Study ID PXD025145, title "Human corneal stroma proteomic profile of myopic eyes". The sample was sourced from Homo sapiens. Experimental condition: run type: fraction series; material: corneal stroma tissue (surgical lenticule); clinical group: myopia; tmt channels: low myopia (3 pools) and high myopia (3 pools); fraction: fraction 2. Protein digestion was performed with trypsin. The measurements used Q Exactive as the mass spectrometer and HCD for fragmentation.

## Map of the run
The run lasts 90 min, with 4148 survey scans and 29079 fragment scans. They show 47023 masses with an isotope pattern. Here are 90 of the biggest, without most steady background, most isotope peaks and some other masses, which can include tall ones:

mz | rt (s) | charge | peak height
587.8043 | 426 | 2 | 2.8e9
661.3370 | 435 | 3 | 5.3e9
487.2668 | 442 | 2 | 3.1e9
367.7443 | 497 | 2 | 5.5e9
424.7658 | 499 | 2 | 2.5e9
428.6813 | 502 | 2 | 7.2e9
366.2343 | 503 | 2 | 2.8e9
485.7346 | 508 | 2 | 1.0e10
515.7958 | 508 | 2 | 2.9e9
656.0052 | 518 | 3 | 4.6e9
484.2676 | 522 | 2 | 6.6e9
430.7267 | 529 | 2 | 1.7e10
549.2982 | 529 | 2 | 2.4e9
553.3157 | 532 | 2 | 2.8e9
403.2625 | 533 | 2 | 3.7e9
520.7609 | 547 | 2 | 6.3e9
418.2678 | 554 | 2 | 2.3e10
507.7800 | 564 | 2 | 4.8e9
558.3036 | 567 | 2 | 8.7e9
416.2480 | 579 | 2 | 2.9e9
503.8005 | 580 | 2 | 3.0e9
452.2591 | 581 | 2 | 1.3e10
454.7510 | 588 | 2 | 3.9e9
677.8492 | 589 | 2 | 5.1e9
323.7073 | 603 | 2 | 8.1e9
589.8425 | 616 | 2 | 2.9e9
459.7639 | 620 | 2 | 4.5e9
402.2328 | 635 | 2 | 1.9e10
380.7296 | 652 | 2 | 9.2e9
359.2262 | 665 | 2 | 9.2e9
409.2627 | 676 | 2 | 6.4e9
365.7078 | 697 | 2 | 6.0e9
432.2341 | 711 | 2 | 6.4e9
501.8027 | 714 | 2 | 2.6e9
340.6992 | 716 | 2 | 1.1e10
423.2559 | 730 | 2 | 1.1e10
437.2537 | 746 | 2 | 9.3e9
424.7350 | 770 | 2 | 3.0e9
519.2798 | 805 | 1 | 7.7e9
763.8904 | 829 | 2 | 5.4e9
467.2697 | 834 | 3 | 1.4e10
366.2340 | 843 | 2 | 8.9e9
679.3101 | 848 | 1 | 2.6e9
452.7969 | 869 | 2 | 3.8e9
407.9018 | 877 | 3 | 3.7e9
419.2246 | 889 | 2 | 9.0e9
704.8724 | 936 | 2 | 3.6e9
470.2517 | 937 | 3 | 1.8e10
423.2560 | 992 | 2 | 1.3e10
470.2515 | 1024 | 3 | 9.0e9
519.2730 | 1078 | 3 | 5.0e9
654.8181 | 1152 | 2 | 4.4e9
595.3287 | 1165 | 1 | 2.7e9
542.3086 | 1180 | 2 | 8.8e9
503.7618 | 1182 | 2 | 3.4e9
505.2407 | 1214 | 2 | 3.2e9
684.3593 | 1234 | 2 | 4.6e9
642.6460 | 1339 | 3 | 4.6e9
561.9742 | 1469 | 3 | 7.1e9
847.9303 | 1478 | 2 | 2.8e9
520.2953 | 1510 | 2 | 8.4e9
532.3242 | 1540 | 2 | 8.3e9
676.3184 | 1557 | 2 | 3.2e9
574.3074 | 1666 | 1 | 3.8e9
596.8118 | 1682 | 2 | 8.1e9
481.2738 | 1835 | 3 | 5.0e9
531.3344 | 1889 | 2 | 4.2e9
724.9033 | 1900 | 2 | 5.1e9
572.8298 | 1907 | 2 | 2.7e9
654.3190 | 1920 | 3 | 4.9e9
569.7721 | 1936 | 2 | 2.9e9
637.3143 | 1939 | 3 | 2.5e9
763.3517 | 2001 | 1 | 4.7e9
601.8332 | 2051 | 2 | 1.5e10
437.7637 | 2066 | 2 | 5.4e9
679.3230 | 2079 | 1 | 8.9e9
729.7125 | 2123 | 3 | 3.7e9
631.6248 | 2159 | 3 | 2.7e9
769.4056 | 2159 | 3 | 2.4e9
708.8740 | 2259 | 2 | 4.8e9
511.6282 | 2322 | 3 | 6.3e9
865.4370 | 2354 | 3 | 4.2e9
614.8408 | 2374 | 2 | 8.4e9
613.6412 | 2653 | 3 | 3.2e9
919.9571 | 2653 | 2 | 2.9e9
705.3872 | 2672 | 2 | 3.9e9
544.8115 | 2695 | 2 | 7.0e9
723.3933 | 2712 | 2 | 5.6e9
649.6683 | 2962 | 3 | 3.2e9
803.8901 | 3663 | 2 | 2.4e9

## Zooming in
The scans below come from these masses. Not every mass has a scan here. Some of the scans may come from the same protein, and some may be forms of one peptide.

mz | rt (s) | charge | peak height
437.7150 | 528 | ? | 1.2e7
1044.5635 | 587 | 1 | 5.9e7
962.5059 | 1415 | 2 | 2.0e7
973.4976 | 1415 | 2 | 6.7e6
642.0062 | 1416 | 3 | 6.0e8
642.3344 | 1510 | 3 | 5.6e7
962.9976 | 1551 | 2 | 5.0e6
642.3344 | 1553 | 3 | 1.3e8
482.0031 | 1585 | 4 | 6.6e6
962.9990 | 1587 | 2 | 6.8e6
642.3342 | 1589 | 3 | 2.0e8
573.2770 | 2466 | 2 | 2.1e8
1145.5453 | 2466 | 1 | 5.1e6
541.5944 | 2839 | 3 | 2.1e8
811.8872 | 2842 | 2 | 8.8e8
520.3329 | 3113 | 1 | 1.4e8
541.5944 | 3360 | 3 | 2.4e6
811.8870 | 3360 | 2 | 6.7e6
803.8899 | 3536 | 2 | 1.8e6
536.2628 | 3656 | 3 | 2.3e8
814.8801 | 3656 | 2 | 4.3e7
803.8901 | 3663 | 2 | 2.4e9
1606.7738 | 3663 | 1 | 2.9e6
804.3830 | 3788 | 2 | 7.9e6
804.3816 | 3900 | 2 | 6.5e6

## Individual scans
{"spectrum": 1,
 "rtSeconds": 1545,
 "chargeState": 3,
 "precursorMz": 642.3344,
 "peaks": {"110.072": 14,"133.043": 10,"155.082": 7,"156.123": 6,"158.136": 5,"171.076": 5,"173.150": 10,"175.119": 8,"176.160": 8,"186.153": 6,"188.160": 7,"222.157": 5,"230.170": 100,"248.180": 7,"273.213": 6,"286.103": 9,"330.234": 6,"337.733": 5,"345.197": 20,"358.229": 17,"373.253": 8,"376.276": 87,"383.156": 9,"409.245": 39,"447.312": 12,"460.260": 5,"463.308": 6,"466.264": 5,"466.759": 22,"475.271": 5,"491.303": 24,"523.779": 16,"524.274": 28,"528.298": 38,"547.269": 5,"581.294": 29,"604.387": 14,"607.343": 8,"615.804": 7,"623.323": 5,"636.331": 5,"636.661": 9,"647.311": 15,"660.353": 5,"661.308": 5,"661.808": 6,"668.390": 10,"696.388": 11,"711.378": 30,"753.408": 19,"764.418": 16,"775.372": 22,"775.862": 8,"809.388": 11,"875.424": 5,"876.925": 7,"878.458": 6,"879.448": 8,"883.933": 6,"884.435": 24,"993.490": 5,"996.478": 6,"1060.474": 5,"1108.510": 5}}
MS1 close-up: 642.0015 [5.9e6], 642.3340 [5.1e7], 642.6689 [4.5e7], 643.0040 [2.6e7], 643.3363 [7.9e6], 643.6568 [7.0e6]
Peak identities:
376.276  y1
491.303  y2
604.387  y3
764.418  y4
878.458  y5
993.490  y6
1108.510  y7
345.197  b1
409.245  b3++
466.759  b4++
524.274  b5++
581.294  b6++
661.308  b7++
775.372  b9++
636.331  p-H2O+++
636.661  p-NH3+++
133.043  immonium C(cam)
230.170  whole tag
661.808  b7++ isotope
Peptide candidates:
  (+229.16)-DK(+229.16)DN(+0.98)DNC(+57.02)LDK(+229.16) (prob. 0.85)
  (+229.16)-DK(+229.16)DNDN(+0.98)C(+57.02)LDK(+229.16) (prob. 0.15)
The fragments leave the site open.
From: Angiopoietin-related protein 7 (ANGPTL7, O43827)

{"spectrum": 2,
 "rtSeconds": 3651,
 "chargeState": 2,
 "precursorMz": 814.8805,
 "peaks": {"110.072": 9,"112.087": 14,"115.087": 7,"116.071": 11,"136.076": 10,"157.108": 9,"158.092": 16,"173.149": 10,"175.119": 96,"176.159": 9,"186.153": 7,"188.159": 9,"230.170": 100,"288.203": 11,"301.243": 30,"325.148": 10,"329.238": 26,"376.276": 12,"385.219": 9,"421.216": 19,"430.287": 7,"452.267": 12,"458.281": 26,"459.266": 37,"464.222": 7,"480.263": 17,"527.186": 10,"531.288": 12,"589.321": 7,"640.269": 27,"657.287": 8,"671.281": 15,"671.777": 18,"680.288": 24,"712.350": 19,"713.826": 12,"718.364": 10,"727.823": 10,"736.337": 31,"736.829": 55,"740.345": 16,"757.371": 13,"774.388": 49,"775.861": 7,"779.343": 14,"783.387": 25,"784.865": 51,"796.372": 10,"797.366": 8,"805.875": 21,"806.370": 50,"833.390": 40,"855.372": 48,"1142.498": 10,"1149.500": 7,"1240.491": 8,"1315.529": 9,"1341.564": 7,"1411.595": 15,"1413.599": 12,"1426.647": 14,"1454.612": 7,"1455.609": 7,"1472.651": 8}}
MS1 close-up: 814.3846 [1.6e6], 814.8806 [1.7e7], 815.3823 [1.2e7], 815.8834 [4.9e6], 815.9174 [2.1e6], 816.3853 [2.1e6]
Peak identities:
175.119  y1
288.203  y2
459.266  y4
774.388  y6
1149.500  y9
329.238  b1
480.263  b2
740.345  b4
855.372  b5
1341.564  b9
157.108  y1-H2O
158.092  y1-NH3
385.219  y3-NH3
301.243  a1
452.267  a2
712.350  a4
805.875  p-H2O++
806.370  p-NH3++
112.087  immonium R-NH3
230.170  whole tag
Peptide candidates:
  (+229.16)-VEMEDWEGNLR + a sodium ion in place of a proton (+21.982 Da) (site open) (prob. 0.90)
From: Angiopoietin-related protein 7 (ANGPTL7, O43827)

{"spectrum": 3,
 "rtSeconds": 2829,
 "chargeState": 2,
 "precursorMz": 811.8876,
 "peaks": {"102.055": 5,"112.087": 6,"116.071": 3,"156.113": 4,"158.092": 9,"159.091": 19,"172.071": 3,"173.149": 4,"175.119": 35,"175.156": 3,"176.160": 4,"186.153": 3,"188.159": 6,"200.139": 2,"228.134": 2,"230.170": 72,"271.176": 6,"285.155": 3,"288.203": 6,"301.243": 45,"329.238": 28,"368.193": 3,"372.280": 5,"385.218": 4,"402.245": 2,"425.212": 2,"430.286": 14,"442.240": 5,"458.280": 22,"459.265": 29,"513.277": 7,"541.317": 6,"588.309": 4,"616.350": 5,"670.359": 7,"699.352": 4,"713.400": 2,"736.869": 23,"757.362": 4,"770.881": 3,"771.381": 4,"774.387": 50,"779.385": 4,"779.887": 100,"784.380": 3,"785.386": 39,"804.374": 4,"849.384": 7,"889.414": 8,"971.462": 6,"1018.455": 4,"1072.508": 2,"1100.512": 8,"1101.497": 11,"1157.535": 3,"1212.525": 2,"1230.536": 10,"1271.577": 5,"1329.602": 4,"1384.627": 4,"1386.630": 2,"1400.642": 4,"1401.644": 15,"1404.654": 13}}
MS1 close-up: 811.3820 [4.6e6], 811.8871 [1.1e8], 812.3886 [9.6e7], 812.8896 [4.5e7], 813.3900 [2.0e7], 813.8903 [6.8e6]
Compared with scan 2, the neutral mass is about 5.99 Da lighter. The peaks in common include scan 2's b1, y1, y2, y4 and y6. Shifted by that mass: scan 2's b5 to 849.384.
Peak identities:
175.119  y1
288.203  y2
402.245  y3
459.265  y4
588.309  y5
774.387  y6
889.414  y7
1018.455  y8
329.238  b1
458.280  b2
849.384  b5
158.092  y1-NH3
271.176  y2-NH3
385.218  y3-NH3
442.240  y4-NH3
757.362  y6-NH3
1101.497  y9-CH4SO
1230.536  y10-CH4SO
541.317  b3-CH4SO
670.359  b4-CH4SO
785.386  b5-CH4SO
971.462  b6-CH4SO
1100.512  b7-CH4SO
1157.535  b8-CH4SO
1271.577  b9-CH4SO
301.243  a1
430.286  a2
779.887  p-CH4SO++
172.071  int. GN
200.139  int. NL-CO
228.134  int. NL
285.155  int. GNL
102.055  immonium E
112.087  immonium R-NH3
159.091  immonium W
230.170  whole tag
Peptide candidates:
  (+229.16)-VEM(+15.99)EDWEGNLR (prob. 0.99)
From: Angiopoietin-related protein 7 (ANGPTL7, O43827)

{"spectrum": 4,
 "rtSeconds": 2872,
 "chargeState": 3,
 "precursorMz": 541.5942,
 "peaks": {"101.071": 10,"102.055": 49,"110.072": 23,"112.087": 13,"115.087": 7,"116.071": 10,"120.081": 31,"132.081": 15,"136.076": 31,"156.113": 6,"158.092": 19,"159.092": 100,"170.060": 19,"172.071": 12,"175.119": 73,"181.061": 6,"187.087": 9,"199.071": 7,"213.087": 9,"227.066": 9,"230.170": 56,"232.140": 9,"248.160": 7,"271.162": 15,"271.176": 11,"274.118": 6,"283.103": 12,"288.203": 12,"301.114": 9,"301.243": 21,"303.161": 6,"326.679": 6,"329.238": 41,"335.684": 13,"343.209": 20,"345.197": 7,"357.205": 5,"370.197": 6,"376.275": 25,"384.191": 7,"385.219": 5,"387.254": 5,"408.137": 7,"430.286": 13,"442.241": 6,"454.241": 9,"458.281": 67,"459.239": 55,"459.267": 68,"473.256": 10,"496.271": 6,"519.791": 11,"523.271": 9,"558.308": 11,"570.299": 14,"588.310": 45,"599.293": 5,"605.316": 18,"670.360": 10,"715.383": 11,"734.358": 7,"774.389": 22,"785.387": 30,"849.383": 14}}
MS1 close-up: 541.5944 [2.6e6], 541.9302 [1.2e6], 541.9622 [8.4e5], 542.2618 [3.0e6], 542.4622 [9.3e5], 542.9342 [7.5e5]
Same neutral mass as scan 3, in a different charge state. The peaks in common include scan 3's b1, b2, b5, y1, y2, y4, y5 and y6.
Peak identities:
175.119  y1
288.203  y2
459.267  y4
588.310  y5
774.389  y6
329.238  b1
458.281  b2
605.316  b3
734.358  b4
849.383  b5
158.092  y1-NH3
271.176  y2-NH3
385.219  y3-NH3
442.241  y4-NH3
570.299  y5-H2O
670.360  b4-CH4SO
785.387  b5-CH4SO
301.243  a1
430.286  a2
172.071  int. GN
283.103  int. EGN-H2O
301.114  int. EGN
102.055  immonium E
112.087  immonium R-NH3
159.092  immonium W
230.170  whole tag
Peptide candidates:
  (+229.16)-VEM(+15.99)EDWEGNLR (prob. 0.99)
From: Angiopoietin-related protein 7 (ANGPTL7, O43827)

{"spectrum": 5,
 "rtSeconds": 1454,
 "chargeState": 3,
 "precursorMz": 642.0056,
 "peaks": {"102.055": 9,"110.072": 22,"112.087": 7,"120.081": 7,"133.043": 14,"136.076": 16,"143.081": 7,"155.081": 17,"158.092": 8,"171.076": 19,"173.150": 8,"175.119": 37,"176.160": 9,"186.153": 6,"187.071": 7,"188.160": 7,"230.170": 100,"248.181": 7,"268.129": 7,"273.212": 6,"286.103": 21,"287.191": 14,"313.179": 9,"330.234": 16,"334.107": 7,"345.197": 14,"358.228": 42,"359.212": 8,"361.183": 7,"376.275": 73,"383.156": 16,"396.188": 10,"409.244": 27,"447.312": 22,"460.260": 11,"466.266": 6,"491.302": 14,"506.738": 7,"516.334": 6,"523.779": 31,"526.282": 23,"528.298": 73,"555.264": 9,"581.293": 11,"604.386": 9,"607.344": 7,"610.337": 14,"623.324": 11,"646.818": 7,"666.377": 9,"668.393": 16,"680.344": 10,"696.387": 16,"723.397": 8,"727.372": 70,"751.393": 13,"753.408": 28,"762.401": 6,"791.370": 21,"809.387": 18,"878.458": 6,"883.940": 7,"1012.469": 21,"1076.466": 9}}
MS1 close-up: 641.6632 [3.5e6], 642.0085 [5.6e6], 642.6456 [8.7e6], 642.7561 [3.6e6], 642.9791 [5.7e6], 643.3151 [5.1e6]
Compared with scan 1, the neutral mass is about 0.99 Da lighter. Shared peaks include scan 1's b1, b3++, y1, y2, y3 and y5. Moved by the same mass, divided by the ion's charge: scan 1's b4++ to 466.266, b5++ to 523.779.
Peak identities:
376.275  y1
491.302  y2
604.386  y3
878.458  y5
345.197  b1
409.244  b3++
466.266  b4++
523.779  b5++
133.043  immonium C(cam)
230.170  whole tag
Peptide candidates:
  (+229.16)-DK(+229.16)DNDNC(+57.02)LDK(+229.16) (prob. 0.99)
From: Angiopoietin-related protein 7 (ANGPTL7, O43827)

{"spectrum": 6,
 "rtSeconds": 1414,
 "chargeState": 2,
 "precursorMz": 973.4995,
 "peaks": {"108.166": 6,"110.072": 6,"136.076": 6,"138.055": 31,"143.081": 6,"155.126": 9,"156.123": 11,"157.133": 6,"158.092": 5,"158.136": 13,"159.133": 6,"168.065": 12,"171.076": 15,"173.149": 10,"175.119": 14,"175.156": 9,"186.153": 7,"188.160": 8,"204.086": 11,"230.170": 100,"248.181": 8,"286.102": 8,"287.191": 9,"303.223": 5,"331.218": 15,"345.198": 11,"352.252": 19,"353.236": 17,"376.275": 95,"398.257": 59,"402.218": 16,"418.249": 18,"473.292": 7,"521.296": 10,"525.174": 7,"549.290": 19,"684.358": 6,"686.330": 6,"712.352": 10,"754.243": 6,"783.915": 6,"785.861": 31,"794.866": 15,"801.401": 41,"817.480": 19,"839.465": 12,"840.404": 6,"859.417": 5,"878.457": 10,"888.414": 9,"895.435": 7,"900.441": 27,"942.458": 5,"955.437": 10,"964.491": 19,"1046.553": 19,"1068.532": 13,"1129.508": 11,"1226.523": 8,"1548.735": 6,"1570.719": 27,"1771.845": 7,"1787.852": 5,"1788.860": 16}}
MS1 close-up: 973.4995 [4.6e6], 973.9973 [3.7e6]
Peak identities: nothing assigned
Peptide candidates: unidentified

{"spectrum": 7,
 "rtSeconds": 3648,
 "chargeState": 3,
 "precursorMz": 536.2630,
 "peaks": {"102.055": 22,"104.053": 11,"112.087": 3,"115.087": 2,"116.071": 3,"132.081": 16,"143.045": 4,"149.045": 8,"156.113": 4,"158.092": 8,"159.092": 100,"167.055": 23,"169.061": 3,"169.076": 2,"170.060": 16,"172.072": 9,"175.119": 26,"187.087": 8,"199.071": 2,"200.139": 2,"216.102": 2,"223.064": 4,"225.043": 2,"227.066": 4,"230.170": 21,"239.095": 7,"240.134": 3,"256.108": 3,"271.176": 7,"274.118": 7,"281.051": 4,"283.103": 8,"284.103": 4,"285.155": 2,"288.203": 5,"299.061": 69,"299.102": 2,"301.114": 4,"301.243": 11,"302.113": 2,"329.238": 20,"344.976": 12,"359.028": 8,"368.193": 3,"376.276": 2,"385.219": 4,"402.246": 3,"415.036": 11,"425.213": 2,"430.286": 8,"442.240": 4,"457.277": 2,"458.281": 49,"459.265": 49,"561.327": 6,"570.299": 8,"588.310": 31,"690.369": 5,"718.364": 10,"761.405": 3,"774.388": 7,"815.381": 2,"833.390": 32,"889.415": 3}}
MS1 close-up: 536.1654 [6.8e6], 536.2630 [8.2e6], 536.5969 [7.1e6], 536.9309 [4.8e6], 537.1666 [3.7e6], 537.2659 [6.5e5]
Compared with scan 3, the neutral mass is about 15.99 Da lighter. The peaks in common include that scan's b2, y1, y2, y3, y4, y5, y6 and y7. Shifted by that mass: that scan's b5 to 833.390.
Peak identities:
175.119  y1
288.203  y2
402.246  y3
459.265  y4
588.310  y5
774.388  y6
889.415  y7
329.238  b1
458.281  b2
718.364  b4
833.390  b5
158.092  y1-NH3
271.176  y2-NH3
385.219  y3-NH3
442.240  y4-NH3
570.299  y5-H2O
815.381  b5-H2O
301.243  a1
430.286  a2
561.327  a3
690.369  a4
172.072  int. GN
274.118  int. DW-CO
283.103  int. EGN-H2O
285.155  int. GNL
301.114  int. EGN
302.113  int. DW
102.055  immonium E
104.053  immonium M
112.087  immonium R-NH3
159.092  immonium W
230.170  whole tag
Peptide candidates:
  (+229.16)-VEMEDWEGNLR (prob. 0.99)
From: Angiopoietin-related protein 7 (ANGPTL7, O43827)

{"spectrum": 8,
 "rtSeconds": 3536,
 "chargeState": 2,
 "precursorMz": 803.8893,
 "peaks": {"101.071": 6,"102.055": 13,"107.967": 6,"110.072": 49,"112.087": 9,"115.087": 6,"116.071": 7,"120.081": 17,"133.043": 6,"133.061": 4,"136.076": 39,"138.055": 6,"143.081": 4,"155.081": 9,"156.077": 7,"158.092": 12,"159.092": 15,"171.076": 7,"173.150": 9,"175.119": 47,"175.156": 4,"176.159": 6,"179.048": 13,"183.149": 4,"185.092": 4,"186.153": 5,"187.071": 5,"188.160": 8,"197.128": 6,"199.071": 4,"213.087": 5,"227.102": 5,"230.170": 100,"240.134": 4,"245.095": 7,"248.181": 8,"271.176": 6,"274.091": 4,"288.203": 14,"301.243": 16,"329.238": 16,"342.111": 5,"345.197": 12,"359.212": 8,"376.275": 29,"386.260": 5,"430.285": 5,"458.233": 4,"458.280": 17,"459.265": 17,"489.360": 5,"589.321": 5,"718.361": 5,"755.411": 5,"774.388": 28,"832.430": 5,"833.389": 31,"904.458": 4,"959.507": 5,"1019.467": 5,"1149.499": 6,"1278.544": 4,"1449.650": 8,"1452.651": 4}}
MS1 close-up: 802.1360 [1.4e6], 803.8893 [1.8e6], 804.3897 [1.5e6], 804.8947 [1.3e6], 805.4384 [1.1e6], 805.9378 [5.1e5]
The same neutral mass as scan 7, in a different charge state, but 2 min earlier. The peaks in common include that scan's b1, b2, b4, b5, y1, y2, y4 and y6.
Peak identities:
175.119  y1
288.203  y2
459.265  y4
774.388  y6
1149.499  y9
1278.544  y10
329.238  b1
458.280  b2
589.321  b3
718.361  b4
833.389  b5
1019.467  b6
158.092  y1-NH3
271.176  y2-NH3
301.243  a1
430.285  a2
102.055  immonium E
112.087  immonium R-NH3
159.092  immonium W
230.170  whole tag
Peptide candidates:
  (+229.16)-VEMEDWEGNLR (prob. 0.99)
From: Angiopoietin-related protein 7 (ANGPTL7, O43827)

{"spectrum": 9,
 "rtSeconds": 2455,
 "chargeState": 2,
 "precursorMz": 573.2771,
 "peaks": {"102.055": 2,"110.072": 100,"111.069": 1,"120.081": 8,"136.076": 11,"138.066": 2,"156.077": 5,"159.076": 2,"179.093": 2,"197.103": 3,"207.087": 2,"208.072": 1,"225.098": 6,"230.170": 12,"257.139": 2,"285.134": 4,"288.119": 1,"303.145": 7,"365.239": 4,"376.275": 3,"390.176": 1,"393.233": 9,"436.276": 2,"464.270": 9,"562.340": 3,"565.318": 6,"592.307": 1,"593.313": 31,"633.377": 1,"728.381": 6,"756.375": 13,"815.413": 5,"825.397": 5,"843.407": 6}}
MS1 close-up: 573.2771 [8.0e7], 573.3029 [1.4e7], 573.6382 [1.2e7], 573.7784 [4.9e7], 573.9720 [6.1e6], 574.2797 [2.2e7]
Peak identities:
303.145  y2
390.176  y3
393.233  b1
464.270  b2
593.313  b3
756.375  b4
843.407  b5
285.134  y2-H2O
825.397  b5-H2O
365.239  a1
436.276  a2
565.318  a3
728.381  a4
815.413  a5
197.103  int. SH-CO
207.087  int. SH-H2O
225.098  int. SH
102.055  immonium E
110.072  immonium H
120.081  immonium F
136.076  immonium Y
230.170  whole tag
Peptide candidates:
  (+229.16)-YAEYSHF (prob. 0.95)
From: Angiopoietin-related protein 7 (ANGPTL7, O43827)

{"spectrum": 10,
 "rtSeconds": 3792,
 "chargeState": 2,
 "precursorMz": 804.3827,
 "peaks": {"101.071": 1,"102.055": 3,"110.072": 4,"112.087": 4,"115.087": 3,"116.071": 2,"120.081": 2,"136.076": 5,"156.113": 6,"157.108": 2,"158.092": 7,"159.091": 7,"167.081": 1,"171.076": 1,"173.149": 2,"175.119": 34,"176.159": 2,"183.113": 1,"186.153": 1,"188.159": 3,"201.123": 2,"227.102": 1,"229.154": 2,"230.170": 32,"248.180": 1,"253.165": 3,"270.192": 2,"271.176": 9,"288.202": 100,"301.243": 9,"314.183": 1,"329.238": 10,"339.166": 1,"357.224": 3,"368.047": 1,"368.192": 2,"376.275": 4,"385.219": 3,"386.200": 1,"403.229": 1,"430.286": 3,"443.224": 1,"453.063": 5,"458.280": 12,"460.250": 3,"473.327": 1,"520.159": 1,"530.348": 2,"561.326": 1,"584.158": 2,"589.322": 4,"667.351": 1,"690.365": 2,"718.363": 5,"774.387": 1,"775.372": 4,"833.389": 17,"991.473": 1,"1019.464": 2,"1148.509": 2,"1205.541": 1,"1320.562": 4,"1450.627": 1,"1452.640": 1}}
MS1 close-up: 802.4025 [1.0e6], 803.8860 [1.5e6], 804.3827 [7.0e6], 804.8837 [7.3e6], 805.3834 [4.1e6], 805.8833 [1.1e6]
Compared with scan 7, the neutral mass is about 0.98 Da heavier. Recurring here: scan 7's b1, b2, b4, b5, y1 and y2. Moved by the same mass: scan 7's y3 to 403.229, y4 to 460.250, y6 to 775.372.
Peak identities:
175.119  y1
288.202  y2
403.229  y3
460.250  y4
775.372  y6
329.238  b1
458.280  b2
589.322  b3
718.363  b4
833.389  b5
1019.464  b6
1148.509  b7
1205.541  b8
1320.562  b9
157.108  y1-H2O
158.092  y1-NH3
270.192  y2-H2O
271.176  y2-NH3
385.219  y3-H2O
386.200  y3-NH3
443.224  y4-NH3
301.243  a1
430.286  a2
561.326  a3
690.365  a4
991.473  a6
102.055  immonium E
112.087  immonium R-NH3
159.091  immonium W
230.170  whole tag
Peptide candidates:
  (+229.16)-VEMEDWEGN(+0.98)LR (prob. 0.99)
From: Angiopoietin-related protein 7 (ANGPTL7, O43827)

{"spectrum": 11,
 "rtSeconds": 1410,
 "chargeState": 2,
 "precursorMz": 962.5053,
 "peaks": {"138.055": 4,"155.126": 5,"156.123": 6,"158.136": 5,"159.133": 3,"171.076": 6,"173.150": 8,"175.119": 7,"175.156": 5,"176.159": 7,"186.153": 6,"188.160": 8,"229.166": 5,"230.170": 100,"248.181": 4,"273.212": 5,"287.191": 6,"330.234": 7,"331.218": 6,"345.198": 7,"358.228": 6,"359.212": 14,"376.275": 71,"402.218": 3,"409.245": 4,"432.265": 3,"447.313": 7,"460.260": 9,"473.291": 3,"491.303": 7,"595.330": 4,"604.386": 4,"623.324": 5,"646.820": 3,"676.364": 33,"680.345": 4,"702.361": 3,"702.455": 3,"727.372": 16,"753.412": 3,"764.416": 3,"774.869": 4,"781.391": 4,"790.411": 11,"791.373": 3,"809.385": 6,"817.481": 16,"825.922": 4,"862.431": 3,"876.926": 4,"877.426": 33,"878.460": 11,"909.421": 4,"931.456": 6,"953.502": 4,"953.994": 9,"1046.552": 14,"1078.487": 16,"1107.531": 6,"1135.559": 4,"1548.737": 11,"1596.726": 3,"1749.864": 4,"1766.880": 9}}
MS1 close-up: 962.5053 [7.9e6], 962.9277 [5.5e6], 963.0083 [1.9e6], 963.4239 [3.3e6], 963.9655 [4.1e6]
Same neutral mass as scan 5, in a different charge state. Recurring here: that scan's b1, y1, y2, y3 and y5.
Peak identities:
376.275  y1
491.303  y2
604.386  y3
764.416  y4
878.460  y5
1107.531  y7
790.411  y9++
345.198  b1
702.455  b2
817.481  b3
1046.552  b5
1548.737  b9
774.869  b9++
473.291  y2-H2O
953.502  p-H2O++
953.994  p-NH3++
702.361  int. K(+229.16)DND
230.170  whole tag
Peptide candidates:
  (+229.16)-DK(+229.16)DNDNC(+57.02)LDK(+229.16) (prob. 0.99)
From: Angiopoietin-related protein 7 (ANGPTL7, O43827)

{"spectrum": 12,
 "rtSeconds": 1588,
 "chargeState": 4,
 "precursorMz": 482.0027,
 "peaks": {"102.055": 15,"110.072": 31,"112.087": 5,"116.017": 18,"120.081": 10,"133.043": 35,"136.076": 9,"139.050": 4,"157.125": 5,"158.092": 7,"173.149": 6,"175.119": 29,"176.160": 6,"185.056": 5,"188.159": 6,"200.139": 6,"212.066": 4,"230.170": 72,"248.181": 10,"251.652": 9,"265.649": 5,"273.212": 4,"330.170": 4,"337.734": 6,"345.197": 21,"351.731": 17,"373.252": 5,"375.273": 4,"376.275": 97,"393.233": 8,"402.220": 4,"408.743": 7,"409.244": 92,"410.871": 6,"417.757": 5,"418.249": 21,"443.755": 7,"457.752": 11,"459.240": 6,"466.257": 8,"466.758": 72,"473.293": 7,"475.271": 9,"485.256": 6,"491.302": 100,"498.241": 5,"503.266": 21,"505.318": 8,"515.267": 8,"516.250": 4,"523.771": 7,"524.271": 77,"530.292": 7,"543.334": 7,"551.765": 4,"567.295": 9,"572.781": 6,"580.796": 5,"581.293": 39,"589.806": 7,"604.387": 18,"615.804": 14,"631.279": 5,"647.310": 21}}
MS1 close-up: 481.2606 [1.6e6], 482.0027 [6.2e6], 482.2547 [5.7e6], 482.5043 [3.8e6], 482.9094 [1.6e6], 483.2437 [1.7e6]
Same neutral mass as scan 1, in a different charge state. Recurring here: that scan's b1, b3++, b4++, b5++, b6++, y1, y2 and y3.
Peak identities:
376.275  y1
491.302  y2
604.387  y3
345.197  b1
351.731  b2++
409.244  b3++
466.758  b4++
524.271  b5++
581.293  b6++
473.293  y2-H2O
457.752  b4-H2O++
515.267  b5-H2O++
572.781  b6-NH3++
133.043  immonium C(cam)
230.170  whole tag
Peptide candidates:
  (+229.16)-DK(+229.16)DN(+0.98)DNC(+57.02)LDK(+229.16) (prob. 0.95)
  (+229.16)-DK(+229.16)DNDN(+0.98)C(+57.02)LDK(+229.16) (prob. 0.05)
The fragments leave the site open.
From: Angiopoietin-related protein 7 (ANGPTL7, O43827)

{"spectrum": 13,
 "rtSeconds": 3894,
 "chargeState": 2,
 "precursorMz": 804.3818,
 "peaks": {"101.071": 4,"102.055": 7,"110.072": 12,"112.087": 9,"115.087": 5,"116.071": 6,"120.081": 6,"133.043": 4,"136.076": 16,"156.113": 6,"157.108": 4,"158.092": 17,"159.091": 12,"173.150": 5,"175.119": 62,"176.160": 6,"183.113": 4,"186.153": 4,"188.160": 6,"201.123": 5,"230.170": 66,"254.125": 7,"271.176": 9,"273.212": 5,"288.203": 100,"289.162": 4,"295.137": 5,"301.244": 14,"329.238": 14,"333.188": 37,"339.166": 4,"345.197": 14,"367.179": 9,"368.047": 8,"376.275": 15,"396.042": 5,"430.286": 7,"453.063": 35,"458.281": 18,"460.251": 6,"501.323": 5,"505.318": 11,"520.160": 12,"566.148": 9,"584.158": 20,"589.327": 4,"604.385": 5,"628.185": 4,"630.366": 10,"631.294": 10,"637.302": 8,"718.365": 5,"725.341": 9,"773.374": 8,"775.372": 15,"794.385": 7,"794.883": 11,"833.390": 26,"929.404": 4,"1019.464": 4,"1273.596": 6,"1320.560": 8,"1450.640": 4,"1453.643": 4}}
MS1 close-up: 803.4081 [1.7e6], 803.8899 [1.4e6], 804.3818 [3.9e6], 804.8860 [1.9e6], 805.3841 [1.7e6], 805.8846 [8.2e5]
Same precursor as scan 10, but 2 min later. The peaks in common include scan 10's b4, b5, b6, b9, y1, y2, y4 and y6.
Peak identities:
175.119  y1
288.203  y2
460.251  y4
775.372  y6
329.238  b1
458.281  b2
718.365  b4
833.390  b5
1019.464  b6
1320.560  b9
157.108  y1-H2O
158.092  y1-NH3
271.176  y2-NH3
301.244  a1
430.286  a2
102.055  immonium E
112.087  immonium R-NH3
159.091  immonium W
230.170  whole tag
Peptide candidates:
  (+229.16)-VEMEDWEGN(+0.98)LR (prob. 0.99)
From: Angiopoietin-related protein 7 (ANGPTL7, O43827)

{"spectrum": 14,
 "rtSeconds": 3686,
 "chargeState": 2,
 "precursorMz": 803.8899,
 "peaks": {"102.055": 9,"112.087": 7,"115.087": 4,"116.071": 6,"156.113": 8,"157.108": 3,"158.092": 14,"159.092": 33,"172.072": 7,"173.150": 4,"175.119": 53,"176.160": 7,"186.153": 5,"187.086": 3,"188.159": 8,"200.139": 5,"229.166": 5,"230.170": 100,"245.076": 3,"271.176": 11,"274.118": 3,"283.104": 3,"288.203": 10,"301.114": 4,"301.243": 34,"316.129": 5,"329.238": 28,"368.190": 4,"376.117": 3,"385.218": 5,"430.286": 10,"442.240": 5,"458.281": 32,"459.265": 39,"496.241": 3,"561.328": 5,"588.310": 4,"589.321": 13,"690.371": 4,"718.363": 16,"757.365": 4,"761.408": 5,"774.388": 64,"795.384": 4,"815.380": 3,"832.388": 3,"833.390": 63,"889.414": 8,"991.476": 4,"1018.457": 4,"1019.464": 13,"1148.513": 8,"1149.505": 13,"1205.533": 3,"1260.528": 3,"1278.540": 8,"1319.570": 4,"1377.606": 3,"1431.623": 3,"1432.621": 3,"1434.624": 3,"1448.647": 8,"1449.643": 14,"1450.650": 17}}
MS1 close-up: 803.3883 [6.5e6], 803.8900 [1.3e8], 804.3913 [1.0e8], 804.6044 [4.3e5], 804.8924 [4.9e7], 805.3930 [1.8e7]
Same precursor as scan 8, but 2 min later. Recurring here: that scan's b5, b6, y1, y2, y4, y6, y9 and y10.
Peak identities:
175.119  y1
288.203  y2
459.265  y4
588.310  y5
774.388  y6
889.414  y7
1018.457  y8
1149.505  y9
1278.540  y10
329.238  b1
458.281  b2
589.321  b3
718.363  b4
833.390  b5
1019.464  b6
1148.513  b7
1205.533  b8
1319.570  b9
157.108  y1-H2O
158.092  y1-NH3
271.176  y2-NH3
385.218  y3-NH3
442.240  y4-NH3
757.365  y6-NH3
1260.528  y10-H2O
815.380  b5-H2O
301.243  a1
430.286  a2
561.328  a3
690.371  a4
991.476  a6
795.384  p-NH3++
172.072  int. GN
245.076  int. ED
283.104  int. EGN-H2O
301.114  int. EGN
316.129  int. WE
376.117  int. MED
102.055  immonium E
112.087  immonium R-NH3
159.092  immonium W
230.170  whole tag
Peptide candidates:
  (+229.16)-VEMEDWEGNLR (prob. 0.99)
From: Angiopoietin-related protein 7 (ANGPTL7, O43827)

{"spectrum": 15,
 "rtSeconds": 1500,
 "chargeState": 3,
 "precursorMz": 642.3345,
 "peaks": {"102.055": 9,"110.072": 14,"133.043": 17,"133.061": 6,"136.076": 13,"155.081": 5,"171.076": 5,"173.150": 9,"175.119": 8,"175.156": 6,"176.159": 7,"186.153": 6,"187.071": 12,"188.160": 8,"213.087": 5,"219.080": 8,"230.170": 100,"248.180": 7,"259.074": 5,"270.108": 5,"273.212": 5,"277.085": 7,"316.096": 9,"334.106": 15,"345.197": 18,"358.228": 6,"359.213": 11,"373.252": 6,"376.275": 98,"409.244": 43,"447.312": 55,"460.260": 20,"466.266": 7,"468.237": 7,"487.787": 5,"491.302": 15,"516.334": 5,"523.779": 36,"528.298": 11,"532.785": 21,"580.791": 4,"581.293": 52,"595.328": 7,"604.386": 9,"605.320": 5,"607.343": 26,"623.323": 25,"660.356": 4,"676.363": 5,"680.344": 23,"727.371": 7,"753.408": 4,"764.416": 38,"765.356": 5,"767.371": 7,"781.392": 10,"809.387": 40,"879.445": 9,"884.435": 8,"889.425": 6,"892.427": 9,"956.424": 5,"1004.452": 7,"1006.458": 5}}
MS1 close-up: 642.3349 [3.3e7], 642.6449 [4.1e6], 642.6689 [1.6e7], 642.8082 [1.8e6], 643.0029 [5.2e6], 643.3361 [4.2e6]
Same neutral mass as scan 12, at another charge. A modification may sit on another residue here, which would move the fragments between the two sites. Shared peaks include scan 12's b1, b3++, b6++, y1, y2 and y3.
Peak identities:
376.275  y1
491.302  y2
604.386  y3
764.416  y4
879.445  y5
345.197  b1
409.244  b3++
466.266  b4++
523.779  b5++
581.293  b6++
133.043  immonium C(cam)
230.170  whole tag
Peptide candidates:
  (+229.16)-DK(+229.16)DNDN(+0.98)C(+57.02)LDK(+229.16) (prob. 0.99)
From: Angiopoietin-related protein 7 (ANGPTL7, O43827)

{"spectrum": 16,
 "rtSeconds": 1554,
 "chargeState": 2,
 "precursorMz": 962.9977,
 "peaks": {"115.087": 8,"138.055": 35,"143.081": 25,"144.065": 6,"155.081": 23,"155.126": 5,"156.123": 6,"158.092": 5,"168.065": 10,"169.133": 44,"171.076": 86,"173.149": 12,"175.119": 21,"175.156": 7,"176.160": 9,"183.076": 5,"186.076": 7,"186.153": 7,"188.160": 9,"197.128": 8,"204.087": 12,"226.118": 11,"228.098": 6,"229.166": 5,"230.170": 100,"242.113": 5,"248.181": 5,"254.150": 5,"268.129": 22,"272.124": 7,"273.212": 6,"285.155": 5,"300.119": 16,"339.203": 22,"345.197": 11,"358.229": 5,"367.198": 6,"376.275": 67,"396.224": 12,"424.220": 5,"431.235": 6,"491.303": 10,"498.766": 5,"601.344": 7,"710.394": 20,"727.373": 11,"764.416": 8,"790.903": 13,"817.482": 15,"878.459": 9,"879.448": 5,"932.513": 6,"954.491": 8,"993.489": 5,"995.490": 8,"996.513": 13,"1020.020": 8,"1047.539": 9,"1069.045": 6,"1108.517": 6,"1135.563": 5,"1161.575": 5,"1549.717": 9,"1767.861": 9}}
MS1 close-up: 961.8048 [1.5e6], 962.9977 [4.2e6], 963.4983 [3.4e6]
Same neutral mass as scan 1, in a different charge state and at about the same time. Recurring here: that scan's b1, y1, y2, y4, y5, y6 and y7.
Peak identities:
376.275  y1
491.303  y2
764.416  y4
878.459  y5
993.489  y6
1108.517  y7
790.903  y9++
345.197  b1
817.482  b3
932.513  b4
1047.539  b5
1161.575  b6
1549.717  b9
954.491  p-NH3++
230.170  whole tag
Peptide candidates:
  (+229.16)-DK(+229.16)DN(+0.98)DNC(+57.02)LDK(+229.16) (prob. 0.99)
From: Angiopoietin-related protein 7 (ANGPTL7, O43827)

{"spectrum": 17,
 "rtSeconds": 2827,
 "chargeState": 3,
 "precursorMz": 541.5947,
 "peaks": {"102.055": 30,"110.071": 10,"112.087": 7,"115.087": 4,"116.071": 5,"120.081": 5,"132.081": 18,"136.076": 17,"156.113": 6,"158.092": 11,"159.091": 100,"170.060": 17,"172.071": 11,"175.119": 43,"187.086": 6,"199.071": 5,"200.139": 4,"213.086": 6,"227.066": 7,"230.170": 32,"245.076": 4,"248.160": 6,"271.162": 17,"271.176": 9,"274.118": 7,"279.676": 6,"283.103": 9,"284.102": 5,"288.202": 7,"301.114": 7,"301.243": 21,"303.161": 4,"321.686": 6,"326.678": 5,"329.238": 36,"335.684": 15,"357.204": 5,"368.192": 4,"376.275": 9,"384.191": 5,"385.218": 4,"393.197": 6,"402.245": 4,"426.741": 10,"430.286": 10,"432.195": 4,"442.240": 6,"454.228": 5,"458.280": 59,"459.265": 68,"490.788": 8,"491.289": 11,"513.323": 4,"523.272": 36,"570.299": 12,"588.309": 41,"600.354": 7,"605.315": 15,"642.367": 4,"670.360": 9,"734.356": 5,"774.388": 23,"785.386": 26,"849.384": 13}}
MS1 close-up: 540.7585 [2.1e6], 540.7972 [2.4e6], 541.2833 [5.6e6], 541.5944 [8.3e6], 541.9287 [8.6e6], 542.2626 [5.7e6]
The same precursor as scan 4. Recurring here: that scan's b3, b4, b5, y1, y2, y4, y5 and y6.
Peak identities:
175.119  y1
288.202  y2
402.245  y3
459.265  y4
588.309  y5
774.388  y6
329.238  b1
458.280  b2
605.315  b3
734.356  b4
849.384  b5
158.092  y1-NH3
271.176  y2-NH3
385.218  y3-NH3
442.240  y4-NH3
570.299  y5-H2O
670.360  b4-CH4SO
785.386  b5-CH4SO
301.243  a1
430.286  a2
172.071  int. GN
227.066  int. ED-H2O
245.076  int. ED
283.103  int. EGN-H2O
301.114  int. EGN
102.055  immonium E
112.087  immonium R-NH3
159.091  immonium W
230.170  whole tag
Peptide candidates:
  (+229.16)-VEM(+15.99)EDWEGNLR (prob. 0.99)
From: Angiopoietin-related protein 7 (ANGPTL7, O43827)

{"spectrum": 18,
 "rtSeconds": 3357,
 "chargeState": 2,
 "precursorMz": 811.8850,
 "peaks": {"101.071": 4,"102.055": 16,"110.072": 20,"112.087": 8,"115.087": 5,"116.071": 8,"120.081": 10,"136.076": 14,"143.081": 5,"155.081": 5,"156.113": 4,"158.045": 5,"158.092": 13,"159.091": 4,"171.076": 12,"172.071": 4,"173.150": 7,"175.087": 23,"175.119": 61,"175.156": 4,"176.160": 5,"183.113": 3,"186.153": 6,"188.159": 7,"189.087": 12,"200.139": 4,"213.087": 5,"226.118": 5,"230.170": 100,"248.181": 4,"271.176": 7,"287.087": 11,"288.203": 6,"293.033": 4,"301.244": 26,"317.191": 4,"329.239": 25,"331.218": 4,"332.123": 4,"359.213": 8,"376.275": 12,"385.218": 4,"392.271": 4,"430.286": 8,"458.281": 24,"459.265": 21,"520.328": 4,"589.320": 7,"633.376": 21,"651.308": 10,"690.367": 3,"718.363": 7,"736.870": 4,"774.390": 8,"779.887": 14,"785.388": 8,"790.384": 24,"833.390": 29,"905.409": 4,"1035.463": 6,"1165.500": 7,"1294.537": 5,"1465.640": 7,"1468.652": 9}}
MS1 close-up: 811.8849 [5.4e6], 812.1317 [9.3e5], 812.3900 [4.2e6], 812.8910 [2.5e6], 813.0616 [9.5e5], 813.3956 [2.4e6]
Same precursor as scan 3, but 9 min later. A modification may sit on another residue here, which would move the fragments between the two sites. Shared peaks include that scan's b1, b2, y1, y2 and y4.
Peak identities:
175.119  y1
288.203  y2
459.265  y4
790.384  y6
905.409  y7
1165.500  y9
1294.537  y10
329.239  b1
458.281  b2
589.320  b3
718.363  b4
833.390  b5
1035.463  b6
158.092  y1-NH3
271.176  y2-NH3
385.218  y3-NH3
301.244  a1
430.286  a2
690.367  a4
102.055  immonium E
112.087  immonium R-NH3
159.091  immonium W
230.170  whole tag
Peptide candidates:
  (+229.16)-VEMEDW(+15.99)EGNLR (prob. 0.99)
From: Angiopoietin-related protein 7 (ANGPTL7, O43827)

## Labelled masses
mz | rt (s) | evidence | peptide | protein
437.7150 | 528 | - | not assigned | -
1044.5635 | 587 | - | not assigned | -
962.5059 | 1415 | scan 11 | (+229.16)-DK(+229.16)DNDNC(+57.02)LDK(+229.16) | ANGPTL7
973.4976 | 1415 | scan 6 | not assigned | -
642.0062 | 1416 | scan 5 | (+229.16)-DK(+229.16)DNDNC(+57.02)LDK(+229.16) | ANGPTL7
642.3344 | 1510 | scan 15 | (+229.16)-DK(+229.16)DNDN(+0.98)C(+57.02)LDK(+229.16) | ANGPTL7
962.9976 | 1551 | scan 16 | (+229.16)-DK(+229.16)DN(+0.98)DNC(+57.02)LDK(+229.16) | ANGPTL7
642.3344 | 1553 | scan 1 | (+229.16)-DK(+229.16)DN(+0.98)DNC(+57.02)LDK(+229.16) (site uncertain) | ANGPTL7
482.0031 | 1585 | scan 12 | (+229.16)-DK(+229.16)DN(+0.98)DNC(+57.02)LDK(+229.16) (site uncertain) | ANGPTL7
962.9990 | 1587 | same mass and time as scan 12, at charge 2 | (+229.16)-DK(+229.16)DN(+0.98)DNC(+57.02)LDK(+229.16) (site uncertain) | ANGPTL7
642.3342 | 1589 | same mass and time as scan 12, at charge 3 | (+229.16)-DK(+229.16)DN(+0.98)DNC(+57.02)LDK(+229.16) (site uncertain) | ANGPTL7
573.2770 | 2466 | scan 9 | (+229.16)-YAEYSHF | ANGPTL7
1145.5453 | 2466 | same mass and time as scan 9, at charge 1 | (+229.16)-YAEYSHF | ANGPTL7
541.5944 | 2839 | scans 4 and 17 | (+229.16)-VEM(+15.99)EDWEGNLR | ANGPTL7
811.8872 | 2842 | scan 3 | (+229.16)-VEM(+15.99)EDWEGNLR | ANGPTL7
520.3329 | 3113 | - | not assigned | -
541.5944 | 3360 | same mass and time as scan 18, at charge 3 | (+229.16)-VEMEDW(+15.99)EGNLR | ANGPTL7
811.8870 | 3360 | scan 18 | (+229.16)-VEMEDW(+15.99)EGNLR | ANGPTL7
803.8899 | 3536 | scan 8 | (+229.16)-VEMEDWEGNLR | ANGPTL7
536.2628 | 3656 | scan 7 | (+229.16)-VEMEDWEGNLR | ANGPTL7
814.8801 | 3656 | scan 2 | (+229.16)-VEMEDWEGNLR + a sodium ion in place of a proton (+21.982 Da) (site open) | ANGPTL7
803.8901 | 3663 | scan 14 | (+229.16)-VEMEDWEGNLR | ANGPTL7
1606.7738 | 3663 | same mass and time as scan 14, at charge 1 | (+229.16)-VEMEDWEGNLR | ANGPTL7
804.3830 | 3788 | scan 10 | (+229.16)-VEMEDWEGN(+0.98)LR | ANGPTL7
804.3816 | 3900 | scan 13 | (+229.16)-VEMEDWEGN(+0.98)LR | ANGPTL7

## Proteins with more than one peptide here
- Scans 1, 2, 3, 4, 5, 7, 8, 9, 10, 11, 12, 13, 14, 15, 16, 17 and 18: 3 peptides of Angiopoietin-related protein 7 (ANGPTL7, O43827). These scans cover residues 221-238 and 275-284 of its 346 residues.